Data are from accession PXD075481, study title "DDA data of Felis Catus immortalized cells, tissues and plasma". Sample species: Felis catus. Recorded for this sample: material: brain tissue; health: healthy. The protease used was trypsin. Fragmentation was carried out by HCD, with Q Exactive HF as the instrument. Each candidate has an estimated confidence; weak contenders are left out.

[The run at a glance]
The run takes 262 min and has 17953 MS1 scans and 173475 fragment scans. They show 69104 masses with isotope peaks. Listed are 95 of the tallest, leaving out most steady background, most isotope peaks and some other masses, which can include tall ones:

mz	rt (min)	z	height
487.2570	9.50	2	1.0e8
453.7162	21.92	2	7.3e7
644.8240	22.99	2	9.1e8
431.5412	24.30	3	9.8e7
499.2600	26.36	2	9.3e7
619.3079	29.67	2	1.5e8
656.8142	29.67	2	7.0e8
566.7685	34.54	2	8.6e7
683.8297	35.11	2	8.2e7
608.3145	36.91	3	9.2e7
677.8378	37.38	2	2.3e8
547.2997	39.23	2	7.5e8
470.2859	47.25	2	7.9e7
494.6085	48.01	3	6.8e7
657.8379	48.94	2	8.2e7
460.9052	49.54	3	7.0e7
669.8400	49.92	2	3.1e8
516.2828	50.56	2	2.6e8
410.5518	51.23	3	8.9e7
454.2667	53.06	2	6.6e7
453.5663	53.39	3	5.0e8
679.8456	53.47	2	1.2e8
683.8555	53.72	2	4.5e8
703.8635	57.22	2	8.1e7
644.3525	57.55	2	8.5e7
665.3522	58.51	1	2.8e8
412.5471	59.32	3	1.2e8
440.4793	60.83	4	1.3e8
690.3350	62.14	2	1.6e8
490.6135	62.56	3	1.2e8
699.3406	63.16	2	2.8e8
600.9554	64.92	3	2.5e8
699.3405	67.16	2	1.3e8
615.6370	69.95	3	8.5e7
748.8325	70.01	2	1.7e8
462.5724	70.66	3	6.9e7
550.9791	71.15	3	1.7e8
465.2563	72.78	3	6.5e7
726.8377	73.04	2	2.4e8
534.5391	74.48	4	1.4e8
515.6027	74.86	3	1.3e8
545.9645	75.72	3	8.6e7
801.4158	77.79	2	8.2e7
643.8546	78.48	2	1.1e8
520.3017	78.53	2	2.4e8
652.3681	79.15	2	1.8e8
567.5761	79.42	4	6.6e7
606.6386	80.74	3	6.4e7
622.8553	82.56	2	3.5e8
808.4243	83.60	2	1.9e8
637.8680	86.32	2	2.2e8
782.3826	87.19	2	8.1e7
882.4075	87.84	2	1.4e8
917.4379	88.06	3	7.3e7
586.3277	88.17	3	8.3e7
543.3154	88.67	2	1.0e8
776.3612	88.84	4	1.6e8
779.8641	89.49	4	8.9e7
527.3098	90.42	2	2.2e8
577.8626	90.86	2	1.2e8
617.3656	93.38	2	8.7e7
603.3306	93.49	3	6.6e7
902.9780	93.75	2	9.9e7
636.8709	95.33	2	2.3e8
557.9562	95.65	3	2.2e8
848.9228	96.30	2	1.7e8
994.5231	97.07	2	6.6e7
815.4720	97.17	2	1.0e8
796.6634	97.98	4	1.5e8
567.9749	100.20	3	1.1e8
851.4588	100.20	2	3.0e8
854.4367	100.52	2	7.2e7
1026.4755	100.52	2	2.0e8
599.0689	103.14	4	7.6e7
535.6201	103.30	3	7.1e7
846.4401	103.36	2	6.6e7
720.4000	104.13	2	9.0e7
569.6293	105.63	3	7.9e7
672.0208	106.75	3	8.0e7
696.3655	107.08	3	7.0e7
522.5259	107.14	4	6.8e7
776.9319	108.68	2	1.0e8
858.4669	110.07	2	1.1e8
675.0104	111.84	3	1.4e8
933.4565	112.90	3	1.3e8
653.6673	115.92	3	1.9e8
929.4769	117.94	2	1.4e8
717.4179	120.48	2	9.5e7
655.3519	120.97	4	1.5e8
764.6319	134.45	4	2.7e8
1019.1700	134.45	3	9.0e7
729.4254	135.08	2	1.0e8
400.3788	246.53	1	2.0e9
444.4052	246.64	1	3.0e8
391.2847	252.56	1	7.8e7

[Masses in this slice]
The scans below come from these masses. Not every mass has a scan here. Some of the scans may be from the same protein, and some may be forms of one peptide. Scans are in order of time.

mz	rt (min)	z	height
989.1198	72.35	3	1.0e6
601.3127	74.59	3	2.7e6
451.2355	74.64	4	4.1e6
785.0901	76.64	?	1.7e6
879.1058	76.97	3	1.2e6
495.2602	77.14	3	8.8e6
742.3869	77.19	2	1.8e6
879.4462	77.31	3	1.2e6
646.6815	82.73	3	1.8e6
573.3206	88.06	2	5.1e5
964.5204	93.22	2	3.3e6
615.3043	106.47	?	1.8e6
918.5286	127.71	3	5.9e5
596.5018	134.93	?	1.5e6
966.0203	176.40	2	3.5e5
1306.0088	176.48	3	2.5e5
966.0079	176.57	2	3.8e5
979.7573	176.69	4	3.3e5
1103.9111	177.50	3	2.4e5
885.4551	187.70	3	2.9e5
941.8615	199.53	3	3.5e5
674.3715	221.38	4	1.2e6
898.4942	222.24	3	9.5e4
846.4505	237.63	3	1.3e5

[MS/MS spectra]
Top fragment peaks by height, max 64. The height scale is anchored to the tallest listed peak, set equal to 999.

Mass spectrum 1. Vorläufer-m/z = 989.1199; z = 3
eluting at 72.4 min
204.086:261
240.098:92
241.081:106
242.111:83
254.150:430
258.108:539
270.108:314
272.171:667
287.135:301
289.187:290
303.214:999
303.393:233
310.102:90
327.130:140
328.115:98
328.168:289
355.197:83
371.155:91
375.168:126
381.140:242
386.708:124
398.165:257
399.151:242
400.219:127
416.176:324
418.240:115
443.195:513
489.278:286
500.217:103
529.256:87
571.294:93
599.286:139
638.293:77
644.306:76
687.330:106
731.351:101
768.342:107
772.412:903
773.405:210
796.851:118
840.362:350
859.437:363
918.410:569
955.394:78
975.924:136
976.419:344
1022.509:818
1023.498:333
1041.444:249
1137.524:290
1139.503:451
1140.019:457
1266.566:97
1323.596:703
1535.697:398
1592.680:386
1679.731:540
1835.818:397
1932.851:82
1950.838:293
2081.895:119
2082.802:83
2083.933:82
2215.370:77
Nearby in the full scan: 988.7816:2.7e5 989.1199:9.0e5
Annotation:
303.214 y2
418.240 y3
489.278 y4
772.412 y6
386.708 y6²⁺
859.437 y7
1022.509 y8
1137.524 y9
1266.566 y10
1323.596 y11
1535.697 y13
768.342 y13²⁺
1592.680 y14
796.851 y14²⁺
1679.731 y15
840.362 y15²⁺
1835.818 y17
918.410 y17²⁺
1950.838 y18
975.924 y18²⁺
2081.895 y19
1041.444 y19²⁺
1139.503 y21²⁺
400.219 b4
529.256 b5
687.330 b7
1932.851 y18-H2O
254.150 b3-H2O
240.098 QE-H2O internal
242.111 SGP internal
258.108 QE internal
270.108 GPD internal
287.135 SAQ internal
327.130 GPDG internal
328.168 PVM internal
355.197 SAPV internal
399.151 PDGE internal
416.176 SAQE internal
443.195 PVMN(deam) internal
500.217 PVMN(deam)G internal
599.286 PVMN(deam)GV internal
976.419 y18²⁺ isotope
Best hit: LSAQESAPVMN(deam)GVSGPDGEDYSPWADRK isolated at M+1
Confidence in the match: 90%
From: BAR/IMD domain-containing adapter protein 2 (BAIAP2, A0ABI7ZSN9)

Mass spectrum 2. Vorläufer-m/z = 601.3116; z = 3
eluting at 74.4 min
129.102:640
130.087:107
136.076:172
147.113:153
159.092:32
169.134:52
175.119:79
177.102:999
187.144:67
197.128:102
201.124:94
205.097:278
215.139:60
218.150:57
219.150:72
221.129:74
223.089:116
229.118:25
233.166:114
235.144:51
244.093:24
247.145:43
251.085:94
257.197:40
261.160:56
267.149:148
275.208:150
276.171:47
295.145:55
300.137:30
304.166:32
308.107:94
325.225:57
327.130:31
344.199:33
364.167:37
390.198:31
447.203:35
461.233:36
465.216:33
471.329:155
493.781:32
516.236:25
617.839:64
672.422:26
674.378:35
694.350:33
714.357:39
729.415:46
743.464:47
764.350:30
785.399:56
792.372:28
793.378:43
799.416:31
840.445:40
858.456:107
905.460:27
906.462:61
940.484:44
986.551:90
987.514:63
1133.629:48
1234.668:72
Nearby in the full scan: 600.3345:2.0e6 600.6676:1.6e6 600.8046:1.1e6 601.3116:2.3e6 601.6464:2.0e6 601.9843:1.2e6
Annotation:
147.113 y1
275.208 y2
471.329 y4
729.415 y6
858.456 y7
986.551 y8
493.781 y8²⁺
1133.629 y9
1234.668 y10
617.839 y10²⁺
674.378 y11²⁺
799.416 y13²⁺
205.097 b2
308.107 b3
129.102 y1-H2O
130.087 y1-NH3
257.197 y2-H2O
840.445 y7-H2O
177.102 a2
169.134 PV-CO internal
187.144 IT-CO internal
197.128 PV internal
215.139 IT internal
223.089 FC-CO internal
233.166 FI-CO internal
251.085 FC internal
261.160 FI internal
276.171 FK internal
325.225 PVK internal
364.167 CFI internal
465.216 CFIT internal
Best hit: GFCFITFKEEEPVKK
Confidence in the match: 99%
From: RRM domain-containing protein (HNRNPD, A0ABI7Z1L1)

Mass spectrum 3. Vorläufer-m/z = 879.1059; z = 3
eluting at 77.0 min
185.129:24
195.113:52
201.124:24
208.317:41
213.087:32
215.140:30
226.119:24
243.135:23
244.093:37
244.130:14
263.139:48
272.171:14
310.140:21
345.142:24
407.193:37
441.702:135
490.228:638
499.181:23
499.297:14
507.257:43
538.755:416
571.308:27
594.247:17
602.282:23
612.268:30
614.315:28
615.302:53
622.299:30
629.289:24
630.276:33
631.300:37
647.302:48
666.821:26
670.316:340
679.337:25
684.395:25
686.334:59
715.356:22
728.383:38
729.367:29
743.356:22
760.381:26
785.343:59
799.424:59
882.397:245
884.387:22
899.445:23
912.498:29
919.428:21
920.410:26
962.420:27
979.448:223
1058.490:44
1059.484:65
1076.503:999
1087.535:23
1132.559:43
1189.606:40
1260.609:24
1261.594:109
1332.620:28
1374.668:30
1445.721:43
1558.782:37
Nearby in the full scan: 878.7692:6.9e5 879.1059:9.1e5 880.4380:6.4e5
Annotation:
507.257 y5
670.316 y6
785.343 y7
882.397 y8
441.702 y8²⁺
979.448 y9
490.228 y9²⁺
1076.503 y10
538.755 y10²⁺
647.302 b7
760.381 b8
1132.559 b11
1261.594 b12
631.300 b12²⁺
1374.668 b13
1445.721 b14
1558.782 b15
962.420 y9-NH3
1058.490 y10-H2O
1059.484 y10-NH3
244.093 b3-H2O
345.142 b4-H2O
629.289 b7-H2O
630.276 b7-NH3
743.356 b8-NH3
622.299 b12-H2O²⁺
185.129 LA internal
195.113 PP internal
213.087 PD internal
215.140 EL-CO internal
243.135 EL internal
244.130 DK internal
310.140 PPD internal
407.193 PPPD internal
Best hit: SSSTGNLLDKEELALPPPDYGTSSR isolated at M+1
Confidence in the match: 99%
From: BAR/IMD domain-containing adapter protein 2 (BAIAP2, A0ABI7ZSN9)

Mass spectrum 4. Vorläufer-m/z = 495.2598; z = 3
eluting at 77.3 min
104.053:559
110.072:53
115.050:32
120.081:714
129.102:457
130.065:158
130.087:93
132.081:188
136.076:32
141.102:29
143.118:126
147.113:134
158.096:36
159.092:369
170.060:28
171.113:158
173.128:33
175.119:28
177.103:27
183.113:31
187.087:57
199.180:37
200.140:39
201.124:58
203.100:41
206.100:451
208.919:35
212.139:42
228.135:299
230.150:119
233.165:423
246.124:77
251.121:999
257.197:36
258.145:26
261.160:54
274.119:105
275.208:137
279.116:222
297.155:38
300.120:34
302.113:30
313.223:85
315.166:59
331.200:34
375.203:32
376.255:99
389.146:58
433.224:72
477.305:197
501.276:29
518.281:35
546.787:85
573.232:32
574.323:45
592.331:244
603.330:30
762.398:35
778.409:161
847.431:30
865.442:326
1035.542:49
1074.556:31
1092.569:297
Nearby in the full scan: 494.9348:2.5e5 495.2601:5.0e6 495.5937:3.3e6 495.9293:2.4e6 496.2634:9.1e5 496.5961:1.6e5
Annotation:
147.113 y1
275.208 y2
376.255 y3
477.305 y4
592.331 y5
778.409 y6
865.442 y7
433.224 y7²⁺
1035.542 y9
518.281 y9²⁺
1092.569 y10
546.787 y10²⁺
603.330 y11²⁺
279.116 b2
129.102 y1-H2O
130.087 y1-NH3
257.197 y2-H2O
230.150 y4-H2O²⁺
574.323 y5-H2O
847.431 y7-H2O
1074.556 y10-H2O
251.121 a2
115.050 GG internal
143.118 IG-CO internal
171.113 IG internal
173.128 LS-CO internal
183.113 LS-H2O internal
201.124 LS internal
203.100 TT internal
228.135 IGG internal
233.165 FI-CO internal
246.124 SW-CO internal
258.145 GLS internal
261.160 FI internal
274.119 SW internal
302.113 WD internal
315.166 GGLS internal
331.200 TTK internal
375.203 FIGG internal
389.146 SWD internal
104.053 Imm-M
120.081 Imm-F
159.092 Imm-W
Best hit: MFIGGLSWDTTKK
Confidence in the match: 99%
From: RRM domain-containing protein (HNRNPD, A0ABI7Z1L1)

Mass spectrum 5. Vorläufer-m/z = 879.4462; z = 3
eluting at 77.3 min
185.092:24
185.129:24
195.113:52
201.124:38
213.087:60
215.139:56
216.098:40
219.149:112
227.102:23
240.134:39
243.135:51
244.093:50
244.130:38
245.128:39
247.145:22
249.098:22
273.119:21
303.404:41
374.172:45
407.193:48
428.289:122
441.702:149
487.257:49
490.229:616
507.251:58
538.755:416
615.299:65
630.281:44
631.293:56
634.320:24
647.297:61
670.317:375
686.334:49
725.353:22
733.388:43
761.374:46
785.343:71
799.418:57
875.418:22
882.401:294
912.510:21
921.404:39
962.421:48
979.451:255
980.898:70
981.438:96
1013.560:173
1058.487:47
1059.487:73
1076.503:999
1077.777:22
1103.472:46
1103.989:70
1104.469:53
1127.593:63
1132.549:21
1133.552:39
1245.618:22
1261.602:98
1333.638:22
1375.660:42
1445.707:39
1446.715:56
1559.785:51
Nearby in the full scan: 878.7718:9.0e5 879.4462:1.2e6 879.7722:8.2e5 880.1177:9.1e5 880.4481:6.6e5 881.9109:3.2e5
Annotation:
507.251 y5
670.317 y6
785.343 y7
882.401 y8
441.702 y8²⁺
979.451 y9
490.229 y9²⁺
1076.503 y10
538.755 y10²⁺
647.297 b7
875.418 b9
1132.549 b11
1261.602 b12
631.293 b12²⁺
1445.707 b14
245.128 y2-NH3
962.421 y9-NH3
1058.487 y10-H2O
1059.487 y10-NH3
244.093 b3-H2O
630.281 b7-NH3
185.092 PD-CO internal
185.129 LA internal
195.113 PP internal
213.087 PD internal
215.139 EL-CO internal
243.135 EL internal
244.130 DK internal
273.119 TGN internal
407.193 PPPD internal
1133.552 b11 isotope
1446.715 b14 isotope
Best hit: SSSTGNLLDKEELALPPPDYGTSSR isolated at M+2
Confidence in the match: 90%
From: BAR/IMD domain-containing adapter protein 2 (BAIAP2, A0ABI7ZSN9)

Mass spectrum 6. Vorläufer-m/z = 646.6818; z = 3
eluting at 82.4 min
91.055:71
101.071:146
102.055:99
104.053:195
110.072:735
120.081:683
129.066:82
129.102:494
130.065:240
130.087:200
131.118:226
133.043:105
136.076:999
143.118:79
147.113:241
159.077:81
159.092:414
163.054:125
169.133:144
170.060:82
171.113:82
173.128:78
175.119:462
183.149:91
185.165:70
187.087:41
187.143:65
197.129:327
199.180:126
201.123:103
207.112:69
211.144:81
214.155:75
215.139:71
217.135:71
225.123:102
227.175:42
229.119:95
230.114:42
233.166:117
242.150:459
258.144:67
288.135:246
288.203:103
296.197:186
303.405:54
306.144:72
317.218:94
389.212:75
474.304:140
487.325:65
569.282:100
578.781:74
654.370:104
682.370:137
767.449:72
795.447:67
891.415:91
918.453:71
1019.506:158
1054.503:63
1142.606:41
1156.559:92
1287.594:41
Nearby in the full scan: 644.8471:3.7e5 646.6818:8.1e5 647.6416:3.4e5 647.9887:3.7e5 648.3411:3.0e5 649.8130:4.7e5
Annotation:
175.119 y1
288.203 y2
474.304 y4
918.453 y8
1019.506 y9
1156.559 y10
578.781 y10²⁺
1287.594 y11
242.150 b2
225.123 b2-NH3
214.155 a2
296.197 PVV internal
101.071 Imm-Q
102.055 Imm-E
104.053 Imm-M
110.072 Imm-H
Best hit: IQLPVVMHTEAEDVSLR isolated at M+1
Confidence in the match: 90%
From: Neurexin-1 (NRXN1, A0ABI7XL70)

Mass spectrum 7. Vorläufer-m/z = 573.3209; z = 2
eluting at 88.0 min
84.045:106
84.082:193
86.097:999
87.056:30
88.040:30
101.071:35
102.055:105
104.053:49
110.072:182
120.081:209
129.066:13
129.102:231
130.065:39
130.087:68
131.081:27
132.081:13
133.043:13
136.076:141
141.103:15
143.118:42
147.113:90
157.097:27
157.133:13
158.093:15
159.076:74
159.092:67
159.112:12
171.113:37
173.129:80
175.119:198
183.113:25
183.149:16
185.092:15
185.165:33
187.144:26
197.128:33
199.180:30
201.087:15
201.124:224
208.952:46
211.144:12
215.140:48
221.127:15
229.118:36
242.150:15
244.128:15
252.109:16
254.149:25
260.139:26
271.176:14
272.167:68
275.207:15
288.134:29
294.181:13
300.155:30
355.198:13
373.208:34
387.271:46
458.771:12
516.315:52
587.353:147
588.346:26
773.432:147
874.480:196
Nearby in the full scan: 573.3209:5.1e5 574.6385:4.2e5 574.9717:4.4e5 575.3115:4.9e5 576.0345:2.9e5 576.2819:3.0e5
Annotation:
175.119 y1
387.271 y3
516.315 y4
587.353 y5
294.181 y5²⁺
773.432 y6
874.480 y7
159.076 b2
373.208 b4
158.093 y1-NH3
271.176 y2-NH3
254.149 b3-H2O
355.198 b4-H2O
131.081 a2
143.118 GI-CO internal
171.113 GI internal
187.144 IT-CO internal
197.128 IT-H2O internal
201.087 AE internal
201.124 EV-CO internal
215.140 IT internal
229.118 EV internal
260.139 TW-CO internal
288.134 TW internal
300.155 AEV internal
84.045 Imm-E-H2O
86.097 Imm-L/I
102.055 Imm-E
159.092 Imm-W
Best hit: TGITWAEVLR
Confidence in the match: 99%
From: Tubulin-specific chaperone E (TBCE, A0ABI7Z2Y4)

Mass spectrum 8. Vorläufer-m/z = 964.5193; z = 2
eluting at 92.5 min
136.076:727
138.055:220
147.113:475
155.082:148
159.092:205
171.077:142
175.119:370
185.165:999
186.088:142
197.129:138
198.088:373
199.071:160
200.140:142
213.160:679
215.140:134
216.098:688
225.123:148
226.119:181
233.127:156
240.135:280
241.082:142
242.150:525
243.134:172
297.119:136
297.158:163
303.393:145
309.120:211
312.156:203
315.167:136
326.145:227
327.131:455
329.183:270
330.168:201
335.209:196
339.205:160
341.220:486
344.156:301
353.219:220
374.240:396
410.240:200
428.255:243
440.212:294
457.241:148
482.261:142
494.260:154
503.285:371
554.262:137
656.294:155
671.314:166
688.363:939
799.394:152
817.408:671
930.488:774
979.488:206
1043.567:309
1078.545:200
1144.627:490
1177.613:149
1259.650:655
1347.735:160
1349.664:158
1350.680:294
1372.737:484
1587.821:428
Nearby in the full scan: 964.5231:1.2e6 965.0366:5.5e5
Annotation:
147.113 y1
374.240 y3
503.285 y4
688.363 y6
817.408 y7
930.488 y8
1043.567 y9
1144.627 y10
1259.650 y11
1372.737 y12
1587.821 y14
213.160 b2
341.220 b3
428.255 b4
799.394 y7-H2O
457.241 y8-NH3²⁺
410.240 b4-H2O
185.165 a2
186.088 GQ internal
197.129 TL-H2O internal
198.088 QS-H2O internal
215.140 TL internal
216.098 QS internal
225.123 LE-H2O internal
242.150 LQ internal
243.134 LE internal
312.156 LDT-H2O internal
326.145 QSQ-H2O internal
329.183 LQS internal
330.168 LDT internal
344.156 QSQ internal
Best hit: VLQSQLDTLLEGQENIK
Confidence in the match: 99%
From: Tripartite motif-containing protein 2 (TRIM2, A0ABI7ZAH0)

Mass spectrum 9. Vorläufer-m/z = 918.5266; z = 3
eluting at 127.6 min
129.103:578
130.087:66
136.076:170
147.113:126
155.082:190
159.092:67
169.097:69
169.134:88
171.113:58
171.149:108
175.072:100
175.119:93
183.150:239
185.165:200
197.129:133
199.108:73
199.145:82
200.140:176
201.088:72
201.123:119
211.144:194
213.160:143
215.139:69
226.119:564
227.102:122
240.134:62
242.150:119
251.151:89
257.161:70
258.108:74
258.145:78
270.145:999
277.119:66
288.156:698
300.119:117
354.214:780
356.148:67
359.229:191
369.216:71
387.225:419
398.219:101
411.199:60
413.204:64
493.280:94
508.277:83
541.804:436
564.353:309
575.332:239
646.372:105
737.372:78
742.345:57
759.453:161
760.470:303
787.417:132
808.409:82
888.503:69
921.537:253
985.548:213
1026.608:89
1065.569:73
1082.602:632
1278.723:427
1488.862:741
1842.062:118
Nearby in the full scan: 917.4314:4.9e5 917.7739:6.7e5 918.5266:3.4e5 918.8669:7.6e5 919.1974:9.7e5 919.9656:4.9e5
Annotation:
175.119 y1
575.332 y5
646.372 y6
759.453 y7
888.503 y8
985.548 y9
493.280 y9²⁺
1082.602 y10
541.804 y10²⁺
1278.723 y12
1488.862 y14
1842.062 y18
921.537 y18²⁺
1026.608 y20²⁺
175.072 b2
288.156 b3
387.225 b4
1065.569 y10-NH3
270.145 b3-H2O
369.216 b4-H2O
359.229 a4
155.082 PG internal
169.097 AP internal
169.134 PV-CO internal
183.150 PI-CO internal
185.165 LV-CO internal
197.129 PV internal
199.108 PE-CO internal
200.140 AK internal
201.123 SL internal
211.144 PI internal
213.160 LV internal
226.119 PGA internal
227.102 PE internal
257.161 GAK internal
300.119 SDP internal
354.214 PGAK internal
413.204 ISDP internal
508.277 PPELA internal
564.353 PIPGAK internal
Best hit: SSLVISDPIPGAKPLPVPPELAPFVGR
Confidence in the match: 99%
From: BAR/IMD domain-containing adapter protein 2 (BAIAP2, A0ABI7ZSN9)

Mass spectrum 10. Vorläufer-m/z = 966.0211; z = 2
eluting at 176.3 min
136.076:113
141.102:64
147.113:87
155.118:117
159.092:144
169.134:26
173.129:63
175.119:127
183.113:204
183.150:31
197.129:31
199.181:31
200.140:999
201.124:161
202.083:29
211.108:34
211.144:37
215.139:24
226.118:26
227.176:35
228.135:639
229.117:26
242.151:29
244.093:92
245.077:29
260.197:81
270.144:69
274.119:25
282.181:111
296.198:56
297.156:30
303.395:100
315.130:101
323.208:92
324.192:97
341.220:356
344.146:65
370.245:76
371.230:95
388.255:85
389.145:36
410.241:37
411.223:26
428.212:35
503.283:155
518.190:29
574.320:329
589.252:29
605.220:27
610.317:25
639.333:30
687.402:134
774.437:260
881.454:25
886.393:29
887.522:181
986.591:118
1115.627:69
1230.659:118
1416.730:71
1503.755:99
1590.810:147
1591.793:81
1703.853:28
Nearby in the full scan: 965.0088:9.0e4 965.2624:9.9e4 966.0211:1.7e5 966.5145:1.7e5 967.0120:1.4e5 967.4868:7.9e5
Annotation:
147.113 y1
260.197 y2
388.255 y3
503.283 y4
574.320 y5
687.402 y6
774.437 y7
887.522 y8
986.591 y9
1115.627 y10
1230.659 y11
1416.730 y12
1590.810 y14
228.135 b2
341.220 b3
370.245 y3-H2O
371.230 y3-NH3
211.108 b2-NH3
323.208 b3-H2O
324.192 b3-NH3
410.241 b4-H2O
411.223 b4-NH3
200.140 a2
173.129 LS-CO internal
183.113 LS-H2O internal
199.181 LL-CO internal
201.124 LS internal
227.176 LL internal
229.117 EV internal
242.151 QL internal
244.093 DQ internal
245.077 DE internal
274.119 SW internal
315.130 ADQ internal
344.146 DEV internal
389.145 SWD internal
428.212 IADQ internal
518.190 SWDE internal
159.092 Imm-W
Best hit: NLLSSWDEVLSIADQLK
Confidence in the match: 99%
From: Tubulin-specific chaperone E (TBCE, A0ABI7Z2Y4)

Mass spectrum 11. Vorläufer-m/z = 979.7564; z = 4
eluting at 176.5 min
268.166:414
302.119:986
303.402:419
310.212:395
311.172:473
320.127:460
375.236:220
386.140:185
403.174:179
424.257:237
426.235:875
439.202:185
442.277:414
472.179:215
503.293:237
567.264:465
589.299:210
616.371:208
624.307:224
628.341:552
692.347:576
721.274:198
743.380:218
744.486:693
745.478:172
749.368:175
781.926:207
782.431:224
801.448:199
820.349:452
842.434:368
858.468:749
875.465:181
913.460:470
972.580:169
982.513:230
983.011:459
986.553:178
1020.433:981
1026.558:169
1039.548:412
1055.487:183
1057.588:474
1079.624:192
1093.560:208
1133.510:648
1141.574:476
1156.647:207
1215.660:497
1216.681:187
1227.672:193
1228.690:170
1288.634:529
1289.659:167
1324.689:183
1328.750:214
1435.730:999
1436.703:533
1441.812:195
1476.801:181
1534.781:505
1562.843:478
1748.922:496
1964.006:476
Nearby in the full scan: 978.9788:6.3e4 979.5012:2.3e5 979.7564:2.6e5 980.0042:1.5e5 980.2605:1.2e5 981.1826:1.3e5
Annotation:
375.236 y3
503.293 y4
616.371 y5
744.486 y6
972.580 y8
1215.660 y10
1328.750 y11
1562.843 y13
781.926 y13²⁺
1748.922 y14
1964.006 y16
982.513 y16²⁺
320.127 b3
1055.487 b9
302.119 b3-H2O
426.235 PSLQ internal
472.179 NDNQ internal
589.299 PSLQY internal
782.431 y13²⁺ isotope
983.011 y16²⁺ isotope
Best hit: TSMFPSLQYLVVNDNQISQWSFINELDKLQSLR isolated at M+2
Confidence in the match: 65%
Other candidates: TSMFPSLQYLVVN(deam)DNQISQWSFINELDKLQSLR isolated at M+1 (10%); TSMFPSLQYLVVNDN(deam)QISQWSFINELDKLQSLR isolated at M+1 (10%)
A deamidated peptide is hard to tell from a heavier isotope of the unmodified one.
From: Tubulin-specific chaperone E (TBCE, A0ABI7Z2Y4)

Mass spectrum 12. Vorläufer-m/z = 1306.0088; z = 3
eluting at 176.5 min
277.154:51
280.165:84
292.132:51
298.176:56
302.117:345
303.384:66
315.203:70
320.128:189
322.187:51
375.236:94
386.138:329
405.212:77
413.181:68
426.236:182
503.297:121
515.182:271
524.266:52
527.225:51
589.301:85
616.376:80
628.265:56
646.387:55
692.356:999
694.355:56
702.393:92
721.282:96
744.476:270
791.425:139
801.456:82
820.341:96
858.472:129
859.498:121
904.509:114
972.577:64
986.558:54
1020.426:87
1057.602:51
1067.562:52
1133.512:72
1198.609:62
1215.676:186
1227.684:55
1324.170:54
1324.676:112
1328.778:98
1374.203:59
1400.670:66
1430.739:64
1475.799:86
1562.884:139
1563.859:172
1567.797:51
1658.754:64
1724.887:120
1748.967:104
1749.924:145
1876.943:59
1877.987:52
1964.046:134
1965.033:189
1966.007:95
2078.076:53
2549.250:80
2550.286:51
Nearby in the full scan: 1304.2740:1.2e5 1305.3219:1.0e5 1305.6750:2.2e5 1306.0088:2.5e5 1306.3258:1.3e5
Annotation:
375.236 y3
503.297 y4
616.376 y5
744.476 y6
859.498 y7
972.577 y8
1215.676 y10
1328.778 y11
1475.799 y12
1562.884 y13
1748.967 y14
1877.987 y15
1965.033 y16
2078.076 y17
2549.250 y21
1324.676 y22²⁺
1374.203 y23²⁺
1430.739 y24²⁺
1724.887 y29²⁺
320.128 b3
1567.797 y26-NH3²⁺
302.117 b3-H2O
292.132 a3
280.165 PSL-H2O internal
298.176 PSL internal
405.212 LQY internal
426.236 PSLQ internal
589.301 PSLQY internal
Best hit: TSMFPSLQYLVVNDNQISQ(deam)WSFINELDKLQSLR isolated at M+1
Confidence in the match: 50%
Other candidates: TSMFPSLQYLVVNDN(deam)QISQWSFINELDKLQSLR isolated at M+1 (15%); TSMFPSLQYLVVN(deam)DNQISQWSFINELDKLQSLR isolated at M+1 (15%)
From: Tubulin-specific chaperone E (TBCE, A0ABI7Z2Y4), if the peptide is right

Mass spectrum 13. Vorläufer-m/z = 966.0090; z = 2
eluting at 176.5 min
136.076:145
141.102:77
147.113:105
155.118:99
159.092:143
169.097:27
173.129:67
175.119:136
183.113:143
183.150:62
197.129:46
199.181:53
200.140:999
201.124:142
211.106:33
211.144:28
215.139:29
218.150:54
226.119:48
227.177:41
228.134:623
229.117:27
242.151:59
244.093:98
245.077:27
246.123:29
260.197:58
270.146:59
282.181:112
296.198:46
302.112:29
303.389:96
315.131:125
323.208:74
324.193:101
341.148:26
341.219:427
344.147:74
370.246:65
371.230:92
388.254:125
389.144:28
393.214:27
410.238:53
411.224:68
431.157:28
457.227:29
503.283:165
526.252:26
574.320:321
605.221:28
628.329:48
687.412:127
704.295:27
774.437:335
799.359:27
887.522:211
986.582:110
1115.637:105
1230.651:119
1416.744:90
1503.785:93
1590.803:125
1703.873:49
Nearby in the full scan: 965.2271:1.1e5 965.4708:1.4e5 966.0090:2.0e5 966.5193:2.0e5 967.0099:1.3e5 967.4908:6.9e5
Same precursor as scan 10 and at about the same time. Recurring here: scan 10's y6, y7, y8, y9, y10, y11, y12 and y14.
Annotation:
147.113 y1
260.197 y2
388.254 y3
503.283 y4
574.320 y5
687.412 y6
774.437 y7
887.522 y8
986.582 y9
1115.637 y10
1230.651 y11
1416.744 y12
1503.785 y13
1590.803 y14
1703.873 y15
228.134 b2
341.219 b3
370.246 y3-H2O
371.230 y3-NH3
211.106 b2-NH3
323.208 b3-H2O
324.193 b3-NH3
410.238 b4-H2O
411.224 b4-NH3
799.359 b7-NH3
200.140 a2
173.129 LS-CO internal
183.113 LS-H2O internal
199.181 LL-CO internal
201.124 LS internal
227.177 LL internal
229.117 EV internal
242.151 QL internal
244.093 DQ internal
245.077 DE internal
302.112 WD internal
315.131 ADQ internal
344.147 DEV internal
389.144 SWD internal
431.157 WDE internal
457.227 DEVL internal
159.092 Imm-W
Best hit: NLLSSWDEVLSIADQLK
Confidence in the match: 99%
From: Tubulin-specific chaperone E (TBCE, A0ABI7Z2Y4)

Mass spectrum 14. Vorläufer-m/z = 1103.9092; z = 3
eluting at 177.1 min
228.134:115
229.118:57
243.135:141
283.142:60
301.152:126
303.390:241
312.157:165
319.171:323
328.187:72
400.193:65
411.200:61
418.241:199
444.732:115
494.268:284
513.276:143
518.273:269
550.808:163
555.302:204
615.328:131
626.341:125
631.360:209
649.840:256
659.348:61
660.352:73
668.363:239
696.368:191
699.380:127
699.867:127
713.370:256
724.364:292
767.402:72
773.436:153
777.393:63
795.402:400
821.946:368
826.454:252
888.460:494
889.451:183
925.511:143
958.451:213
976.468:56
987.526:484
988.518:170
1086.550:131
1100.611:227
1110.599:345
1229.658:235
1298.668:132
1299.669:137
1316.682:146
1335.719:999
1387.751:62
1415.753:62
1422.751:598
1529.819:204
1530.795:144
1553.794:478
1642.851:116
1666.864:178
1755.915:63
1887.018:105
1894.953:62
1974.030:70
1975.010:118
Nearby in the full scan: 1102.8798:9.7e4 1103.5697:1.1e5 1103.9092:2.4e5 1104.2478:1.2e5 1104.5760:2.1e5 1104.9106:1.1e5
Annotation:
319.171 y3
418.241 y4
555.302 y5
626.341 y6
713.370 y7
826.454 y8
925.511 y9
1110.599 y11
1335.719 y13
668.363 y13²⁺
1422.751 y14
1553.794 y15
777.393 y15²⁺
1666.864 y16
400.193 b3
513.276 b4
660.352 b5
773.436 b6
888.460 b7
444.732 b7²⁺
987.526 b8
494.268 b8²⁺
1100.611 b9
550.808 b9²⁺
1229.658 b10
615.328 b10²⁺
1316.682 b11
1415.753 b12
1529.819 b13
1642.851 b14
821.946 b14²⁺
1887.018 b16
1974.030 b17
1298.668 b23²⁺
659.348 y13-H2O²⁺
988.518 y19-NH3²⁺
1299.669 b11-NH3
649.840 b11-H2O²⁺
699.380 b12-H2O²⁺
699.867 b12-NH3²⁺
1530.795 b28-NH3²⁺
1387.751 a12
228.134 NL internal
229.118 LD internal
243.135 EL internal
283.142 PQG internal
301.152 SVN internal
328.187 LDV internal
411.200 PQGQ internal
Best hit: RNELFLDVLESVNLLMSPQGQVLSAHVSGR isolated at M+1
Confidence in the match: 85%
From: AP-2 complex subunit mu (AP2M1, A0ABI7Z592)

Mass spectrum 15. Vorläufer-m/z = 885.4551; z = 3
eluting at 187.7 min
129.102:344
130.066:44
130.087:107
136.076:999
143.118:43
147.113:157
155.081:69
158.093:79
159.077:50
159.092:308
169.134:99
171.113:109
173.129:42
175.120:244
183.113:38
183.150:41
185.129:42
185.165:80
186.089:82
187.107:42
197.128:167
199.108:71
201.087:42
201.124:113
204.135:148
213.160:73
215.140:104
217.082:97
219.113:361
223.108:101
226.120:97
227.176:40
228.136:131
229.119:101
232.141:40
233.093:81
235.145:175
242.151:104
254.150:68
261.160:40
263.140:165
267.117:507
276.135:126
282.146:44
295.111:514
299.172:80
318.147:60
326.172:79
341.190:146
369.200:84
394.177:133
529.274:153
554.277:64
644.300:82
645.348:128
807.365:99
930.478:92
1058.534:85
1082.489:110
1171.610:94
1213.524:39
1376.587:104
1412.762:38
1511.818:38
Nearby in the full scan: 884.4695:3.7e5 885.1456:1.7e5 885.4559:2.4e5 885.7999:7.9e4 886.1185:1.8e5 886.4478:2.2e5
Annotation:
175.120 y1
232.141 y2
369.200 y3
645.348 y5
930.478 y8
1058.534 y9
1171.610 y10
1412.762 y12
1511.818 y13
158.093 y1-NH3
233.093 b2-H2O
223.108 a2
299.172 LQG internal
136.076 Imm-Y
Best hit: YSEDDVATYVVQLLQGLDYLHGR
Confidence in the match: 90%
From: Striated muscle enriched protein kinase (SPEG, A0ABI7ZDH5)

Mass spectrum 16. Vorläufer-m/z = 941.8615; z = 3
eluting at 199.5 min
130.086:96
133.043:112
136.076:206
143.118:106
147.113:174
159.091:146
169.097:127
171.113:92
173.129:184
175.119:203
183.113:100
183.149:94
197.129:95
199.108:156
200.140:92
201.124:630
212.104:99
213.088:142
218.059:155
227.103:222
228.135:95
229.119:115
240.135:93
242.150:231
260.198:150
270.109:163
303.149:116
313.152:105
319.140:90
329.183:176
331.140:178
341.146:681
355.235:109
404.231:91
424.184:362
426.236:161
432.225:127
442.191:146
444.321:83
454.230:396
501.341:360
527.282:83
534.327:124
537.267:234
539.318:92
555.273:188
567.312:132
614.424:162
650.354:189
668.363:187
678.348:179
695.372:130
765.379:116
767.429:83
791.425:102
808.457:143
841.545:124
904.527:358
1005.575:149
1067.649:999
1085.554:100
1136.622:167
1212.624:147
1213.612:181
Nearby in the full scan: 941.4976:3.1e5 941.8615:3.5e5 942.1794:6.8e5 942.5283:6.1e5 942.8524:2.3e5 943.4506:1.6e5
Annotation:
147.113 y1
260.198 y2
444.321 y4
501.341 y5
614.424 y6
841.545 y8
1067.649 y10
534.327 y10²⁺
229.119 b2
130.086 y1-NH3
765.379 b8-H2O
201.124 a2
242.150 IGA internal
270.109 PDG internal
319.140 GGFG internal
341.146 PEN internal
355.235 LIGA internal
442.191 PDGAT internal
454.230 IPEN internal
567.312 PENLI internal
133.043 Imm-C(cam)
Best hit: DIPDGATILVGGFGLC(cam)GIPENLIGALLK
Confidence in the match: 90%
From: Succinyl-CoA:3-ketoacid-coenzyme A transferase (OXCT1, A0ABI7Z1F6)

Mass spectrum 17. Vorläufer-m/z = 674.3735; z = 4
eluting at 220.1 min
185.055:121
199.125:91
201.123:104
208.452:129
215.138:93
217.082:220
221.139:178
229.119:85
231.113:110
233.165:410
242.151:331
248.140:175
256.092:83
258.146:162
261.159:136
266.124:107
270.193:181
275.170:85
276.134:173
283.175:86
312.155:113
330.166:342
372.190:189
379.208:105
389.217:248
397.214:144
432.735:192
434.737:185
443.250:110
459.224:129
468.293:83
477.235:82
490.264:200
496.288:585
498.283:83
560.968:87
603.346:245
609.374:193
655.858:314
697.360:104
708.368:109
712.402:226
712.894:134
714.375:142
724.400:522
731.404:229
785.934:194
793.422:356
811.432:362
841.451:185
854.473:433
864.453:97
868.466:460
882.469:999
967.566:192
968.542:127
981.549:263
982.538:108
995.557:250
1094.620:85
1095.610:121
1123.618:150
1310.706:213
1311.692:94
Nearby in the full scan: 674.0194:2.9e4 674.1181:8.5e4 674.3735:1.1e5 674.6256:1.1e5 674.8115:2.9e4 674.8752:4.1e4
Annotation:
275.170 y2
389.217 y3
490.264 y4
603.346 y5
731.404 y6
868.466 y7
434.737 y7²⁺
981.549 y8
1094.620 y9
1310.706 y11
655.858 y11²⁺
712.402 y12²⁺
785.934 y13²⁺
270.193 b2
496.288 b4
609.374 b5
724.400 b6
811.432 b7
882.469 b8
995.557 b9
498.283 b9²⁺
1123.618 b10
258.146 y2-NH3
372.190 y3-NH3
714.375 y6-NH3
841.451 y14-NH3²⁺
793.422 b7-H2O
397.214 b7-H2O²⁺
864.453 b8-H2O
432.735 b8-H2O²⁺
468.293 a4
854.473 a8
201.123 IS internal
215.138 LT internal
217.082 SE internal
229.119 ID internal
233.165 FI-CO internal
242.151 LQ internal
248.140 QF-CO internal
261.159 FI internal
266.124 HQ internal
276.134 QF internal
312.155 ISE-H2O internal
330.166 ISE internal
379.208 IHQ internal
443.250 ISEI internal
477.235 FISE internal
Best hit: RLPEIDSALQFISEIIHQLTNQK isolated at M+1
Confidence in the match: 90%
From: Tripartite motif-containing protein 2 (TRIM2, A0ABI7ZAH0)

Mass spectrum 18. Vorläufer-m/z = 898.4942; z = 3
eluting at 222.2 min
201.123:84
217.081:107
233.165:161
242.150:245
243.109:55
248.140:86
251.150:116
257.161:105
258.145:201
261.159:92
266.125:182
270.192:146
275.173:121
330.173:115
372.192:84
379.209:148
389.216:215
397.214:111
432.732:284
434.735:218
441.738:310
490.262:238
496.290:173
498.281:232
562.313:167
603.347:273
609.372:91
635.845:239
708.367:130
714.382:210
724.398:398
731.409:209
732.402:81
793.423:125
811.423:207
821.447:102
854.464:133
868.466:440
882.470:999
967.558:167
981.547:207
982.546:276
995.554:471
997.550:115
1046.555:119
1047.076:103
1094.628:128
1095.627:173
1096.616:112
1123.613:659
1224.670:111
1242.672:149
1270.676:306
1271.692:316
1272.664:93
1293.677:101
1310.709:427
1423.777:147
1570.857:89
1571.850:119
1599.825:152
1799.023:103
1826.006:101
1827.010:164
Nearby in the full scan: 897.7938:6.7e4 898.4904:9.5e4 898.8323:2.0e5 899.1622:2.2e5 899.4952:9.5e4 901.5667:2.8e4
Annotation:
275.173 y2
389.216 y3
490.262 y4
603.347 y5
731.409 y6
868.466 y7
434.735 y7²⁺
981.547 y8
1094.628 y9
1310.709 y11
1423.777 y12
1570.857 y13
270.192 b2
496.290 b4
609.372 b5
724.398 b6
811.423 b7
882.470 b8
441.738 b8²⁺
995.554 b9
498.281 b9²⁺
1123.613 b10
562.313 b10²⁺
1270.676 b11
635.845 b11²⁺
1599.825 b14
1826.006 b16
257.161 y2-H2O
258.145 y2-NH3
372.192 y3-NH3
714.382 y6-NH3
1293.677 y11-NH3
793.423 b7-H2O
397.214 b7-H2O²⁺
432.732 b8-H2O²⁺
967.558 a9
1571.850 a14
201.123 IS internal
217.081 SE internal
233.165 FI-CO internal
242.150 LQ internal
243.109 NQ internal
251.150 IH internal
261.159 FI internal
266.125 HQ internal
379.209 IHQ internal
1095.627 y9 isotope
1827.010 b16 isotope
Best hit: RLPEIDSALQFISEIIHQLTNQK
Confidence in the match: 99%
From: Tripartite motif-containing protein 2 (TRIM2, A0ABI7ZAH0)

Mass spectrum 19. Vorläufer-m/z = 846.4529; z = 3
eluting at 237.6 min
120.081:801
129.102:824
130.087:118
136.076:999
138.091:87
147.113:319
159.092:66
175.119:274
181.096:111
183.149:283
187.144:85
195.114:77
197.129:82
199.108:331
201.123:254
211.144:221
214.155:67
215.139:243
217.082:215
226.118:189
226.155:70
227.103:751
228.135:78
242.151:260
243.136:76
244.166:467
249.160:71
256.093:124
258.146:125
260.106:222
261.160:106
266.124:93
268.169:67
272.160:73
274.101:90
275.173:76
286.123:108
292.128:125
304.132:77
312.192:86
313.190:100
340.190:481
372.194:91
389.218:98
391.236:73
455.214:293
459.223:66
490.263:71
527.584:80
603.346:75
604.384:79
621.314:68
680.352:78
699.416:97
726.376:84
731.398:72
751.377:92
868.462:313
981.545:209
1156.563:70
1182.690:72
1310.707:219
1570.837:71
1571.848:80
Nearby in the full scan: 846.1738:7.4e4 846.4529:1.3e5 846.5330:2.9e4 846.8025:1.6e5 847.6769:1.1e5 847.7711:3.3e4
Compared with scan 18, the neutral mass is about 156.12 Da lighter. The peaks in common include that scan's y3, y4, y5, y6, y7, y8, y11 and y13.
Annotation:
147.113 y1
275.173 y2
138.091 y2²⁺
389.218 y3
195.114 y3²⁺
490.263 y4
603.346 y5
731.398 y6
868.462 y7
981.545 y8
1310.707 y11
1570.837 y13
211.144 b2
340.190 b3
726.376 b7
129.102 y1-H2O
130.087 y1-NH3
258.146 y2-NH3
372.194 y3-NH3
183.149 a2
312.192 a3
256.093 DSA-H2O internal
272.160 SAL internal
274.101 DSA internal
455.214 PEID internal
120.081 Imm-F
1571.848 y13 isotope
Best hit: LPEIDSALQFISEIIHQLTNQK
Confidence in the match: 99%
From: Tripartite motif-containing protein 2 (TRIM2, A0ABI7ZAH0)

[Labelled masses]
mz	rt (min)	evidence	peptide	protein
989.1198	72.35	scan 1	LSAQESAPVMN(deam)GVSGPDGEDYSPWADRK isolated at M+1	BAIAP2
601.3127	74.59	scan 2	GFCFITFKEEEPVKK	HNRNPD
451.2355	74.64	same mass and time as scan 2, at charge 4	GFCFITFKEEEPVKK	HNRNPD
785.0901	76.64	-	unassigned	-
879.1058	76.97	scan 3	SSSTGNLLDKEELALPPPDYGTSSR isolated at M+1	BAIAP2
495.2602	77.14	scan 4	MFIGGLSWDTTKK	HNRNPD
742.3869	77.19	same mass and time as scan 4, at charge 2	MFIGGLSWDTTKK	HNRNPD
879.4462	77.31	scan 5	SSSTGNLLDKEELALPPPDYGTSSR isolated at M+2	BAIAP2
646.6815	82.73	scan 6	IQLPVVMHTEAEDVSLR isolated at M+1	NRXN1
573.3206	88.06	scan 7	TGITWAEVLR	TBCE
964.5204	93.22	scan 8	VLQSQLDTLLEGQENIK	TRIM2
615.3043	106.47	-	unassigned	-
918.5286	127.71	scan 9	SSLVISDPIPGAKPLPVPPELAPFVGR	BAIAP2
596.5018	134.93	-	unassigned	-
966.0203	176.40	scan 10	NLLSSWDEVLSIADQLK	TBCE
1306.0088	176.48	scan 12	TSMFPSLQYLVVNDNQISQ(deam)WSFINELDKLQSLR isolated at M+1 (uncertain)	TBCE, if the peptide is right
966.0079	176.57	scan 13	NLLSSWDEVLSIADQLK	TBCE
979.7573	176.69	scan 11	TSMFPSLQYLVVNDNQISQWSFINELDKLQSLR isolated at M+2 (uncertain)	TBCE
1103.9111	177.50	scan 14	RNELFLDVLESVNLLMSPQGQVLSAHVSGR isolated at M+1	AP2M1
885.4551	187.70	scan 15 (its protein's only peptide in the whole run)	YSEDDVATYVVQLLQGLDYLHGR	SPEG (rests on one peptide)
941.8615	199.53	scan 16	DIPDGATILVGGFGLC(cam)GIPENLIGALLK	OXCT1
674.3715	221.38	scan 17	RLPEIDSALQFISEIIHQLTNQK isolated at M+1	TRIM2
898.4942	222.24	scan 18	RLPEIDSALQFISEIIHQLTNQK	TRIM2
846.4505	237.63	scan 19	LPEIDSALQFISEIIHQLTNQK	TRIM2

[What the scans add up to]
- Scans 1, 3, 5 and 9: 3 peptides of BAR/IMD domain-containing adapter protein 2 (BAIAP2, A0ABI7ZSN9). These scans cover residues 261-315 and 450-474 of its 552 residues.
- Scans 2 and 4: 2 peptides of RRM domain-containing protein (HNRNPD, A0ABI7Z1L1). These scans cover residues 300-312 and 425-439 of its 556 residues.
- Scans 7, 10, 11 and 13: 3 peptides of Tubulin-specific chaperone E (TBCE, A0ABI7Z2Y4). These scans cover residues 163-179, 215-224 and 304-336 of its 581 residues. Scan 12 may belong here too.
- Scans 8, 17, 18 and 19: 3 peptides of Tripartite motif-containing protein 2 (TRIM2, A0ABI7ZAH0). These scans cover residues 175-197 and 236-252 of its 902 residues.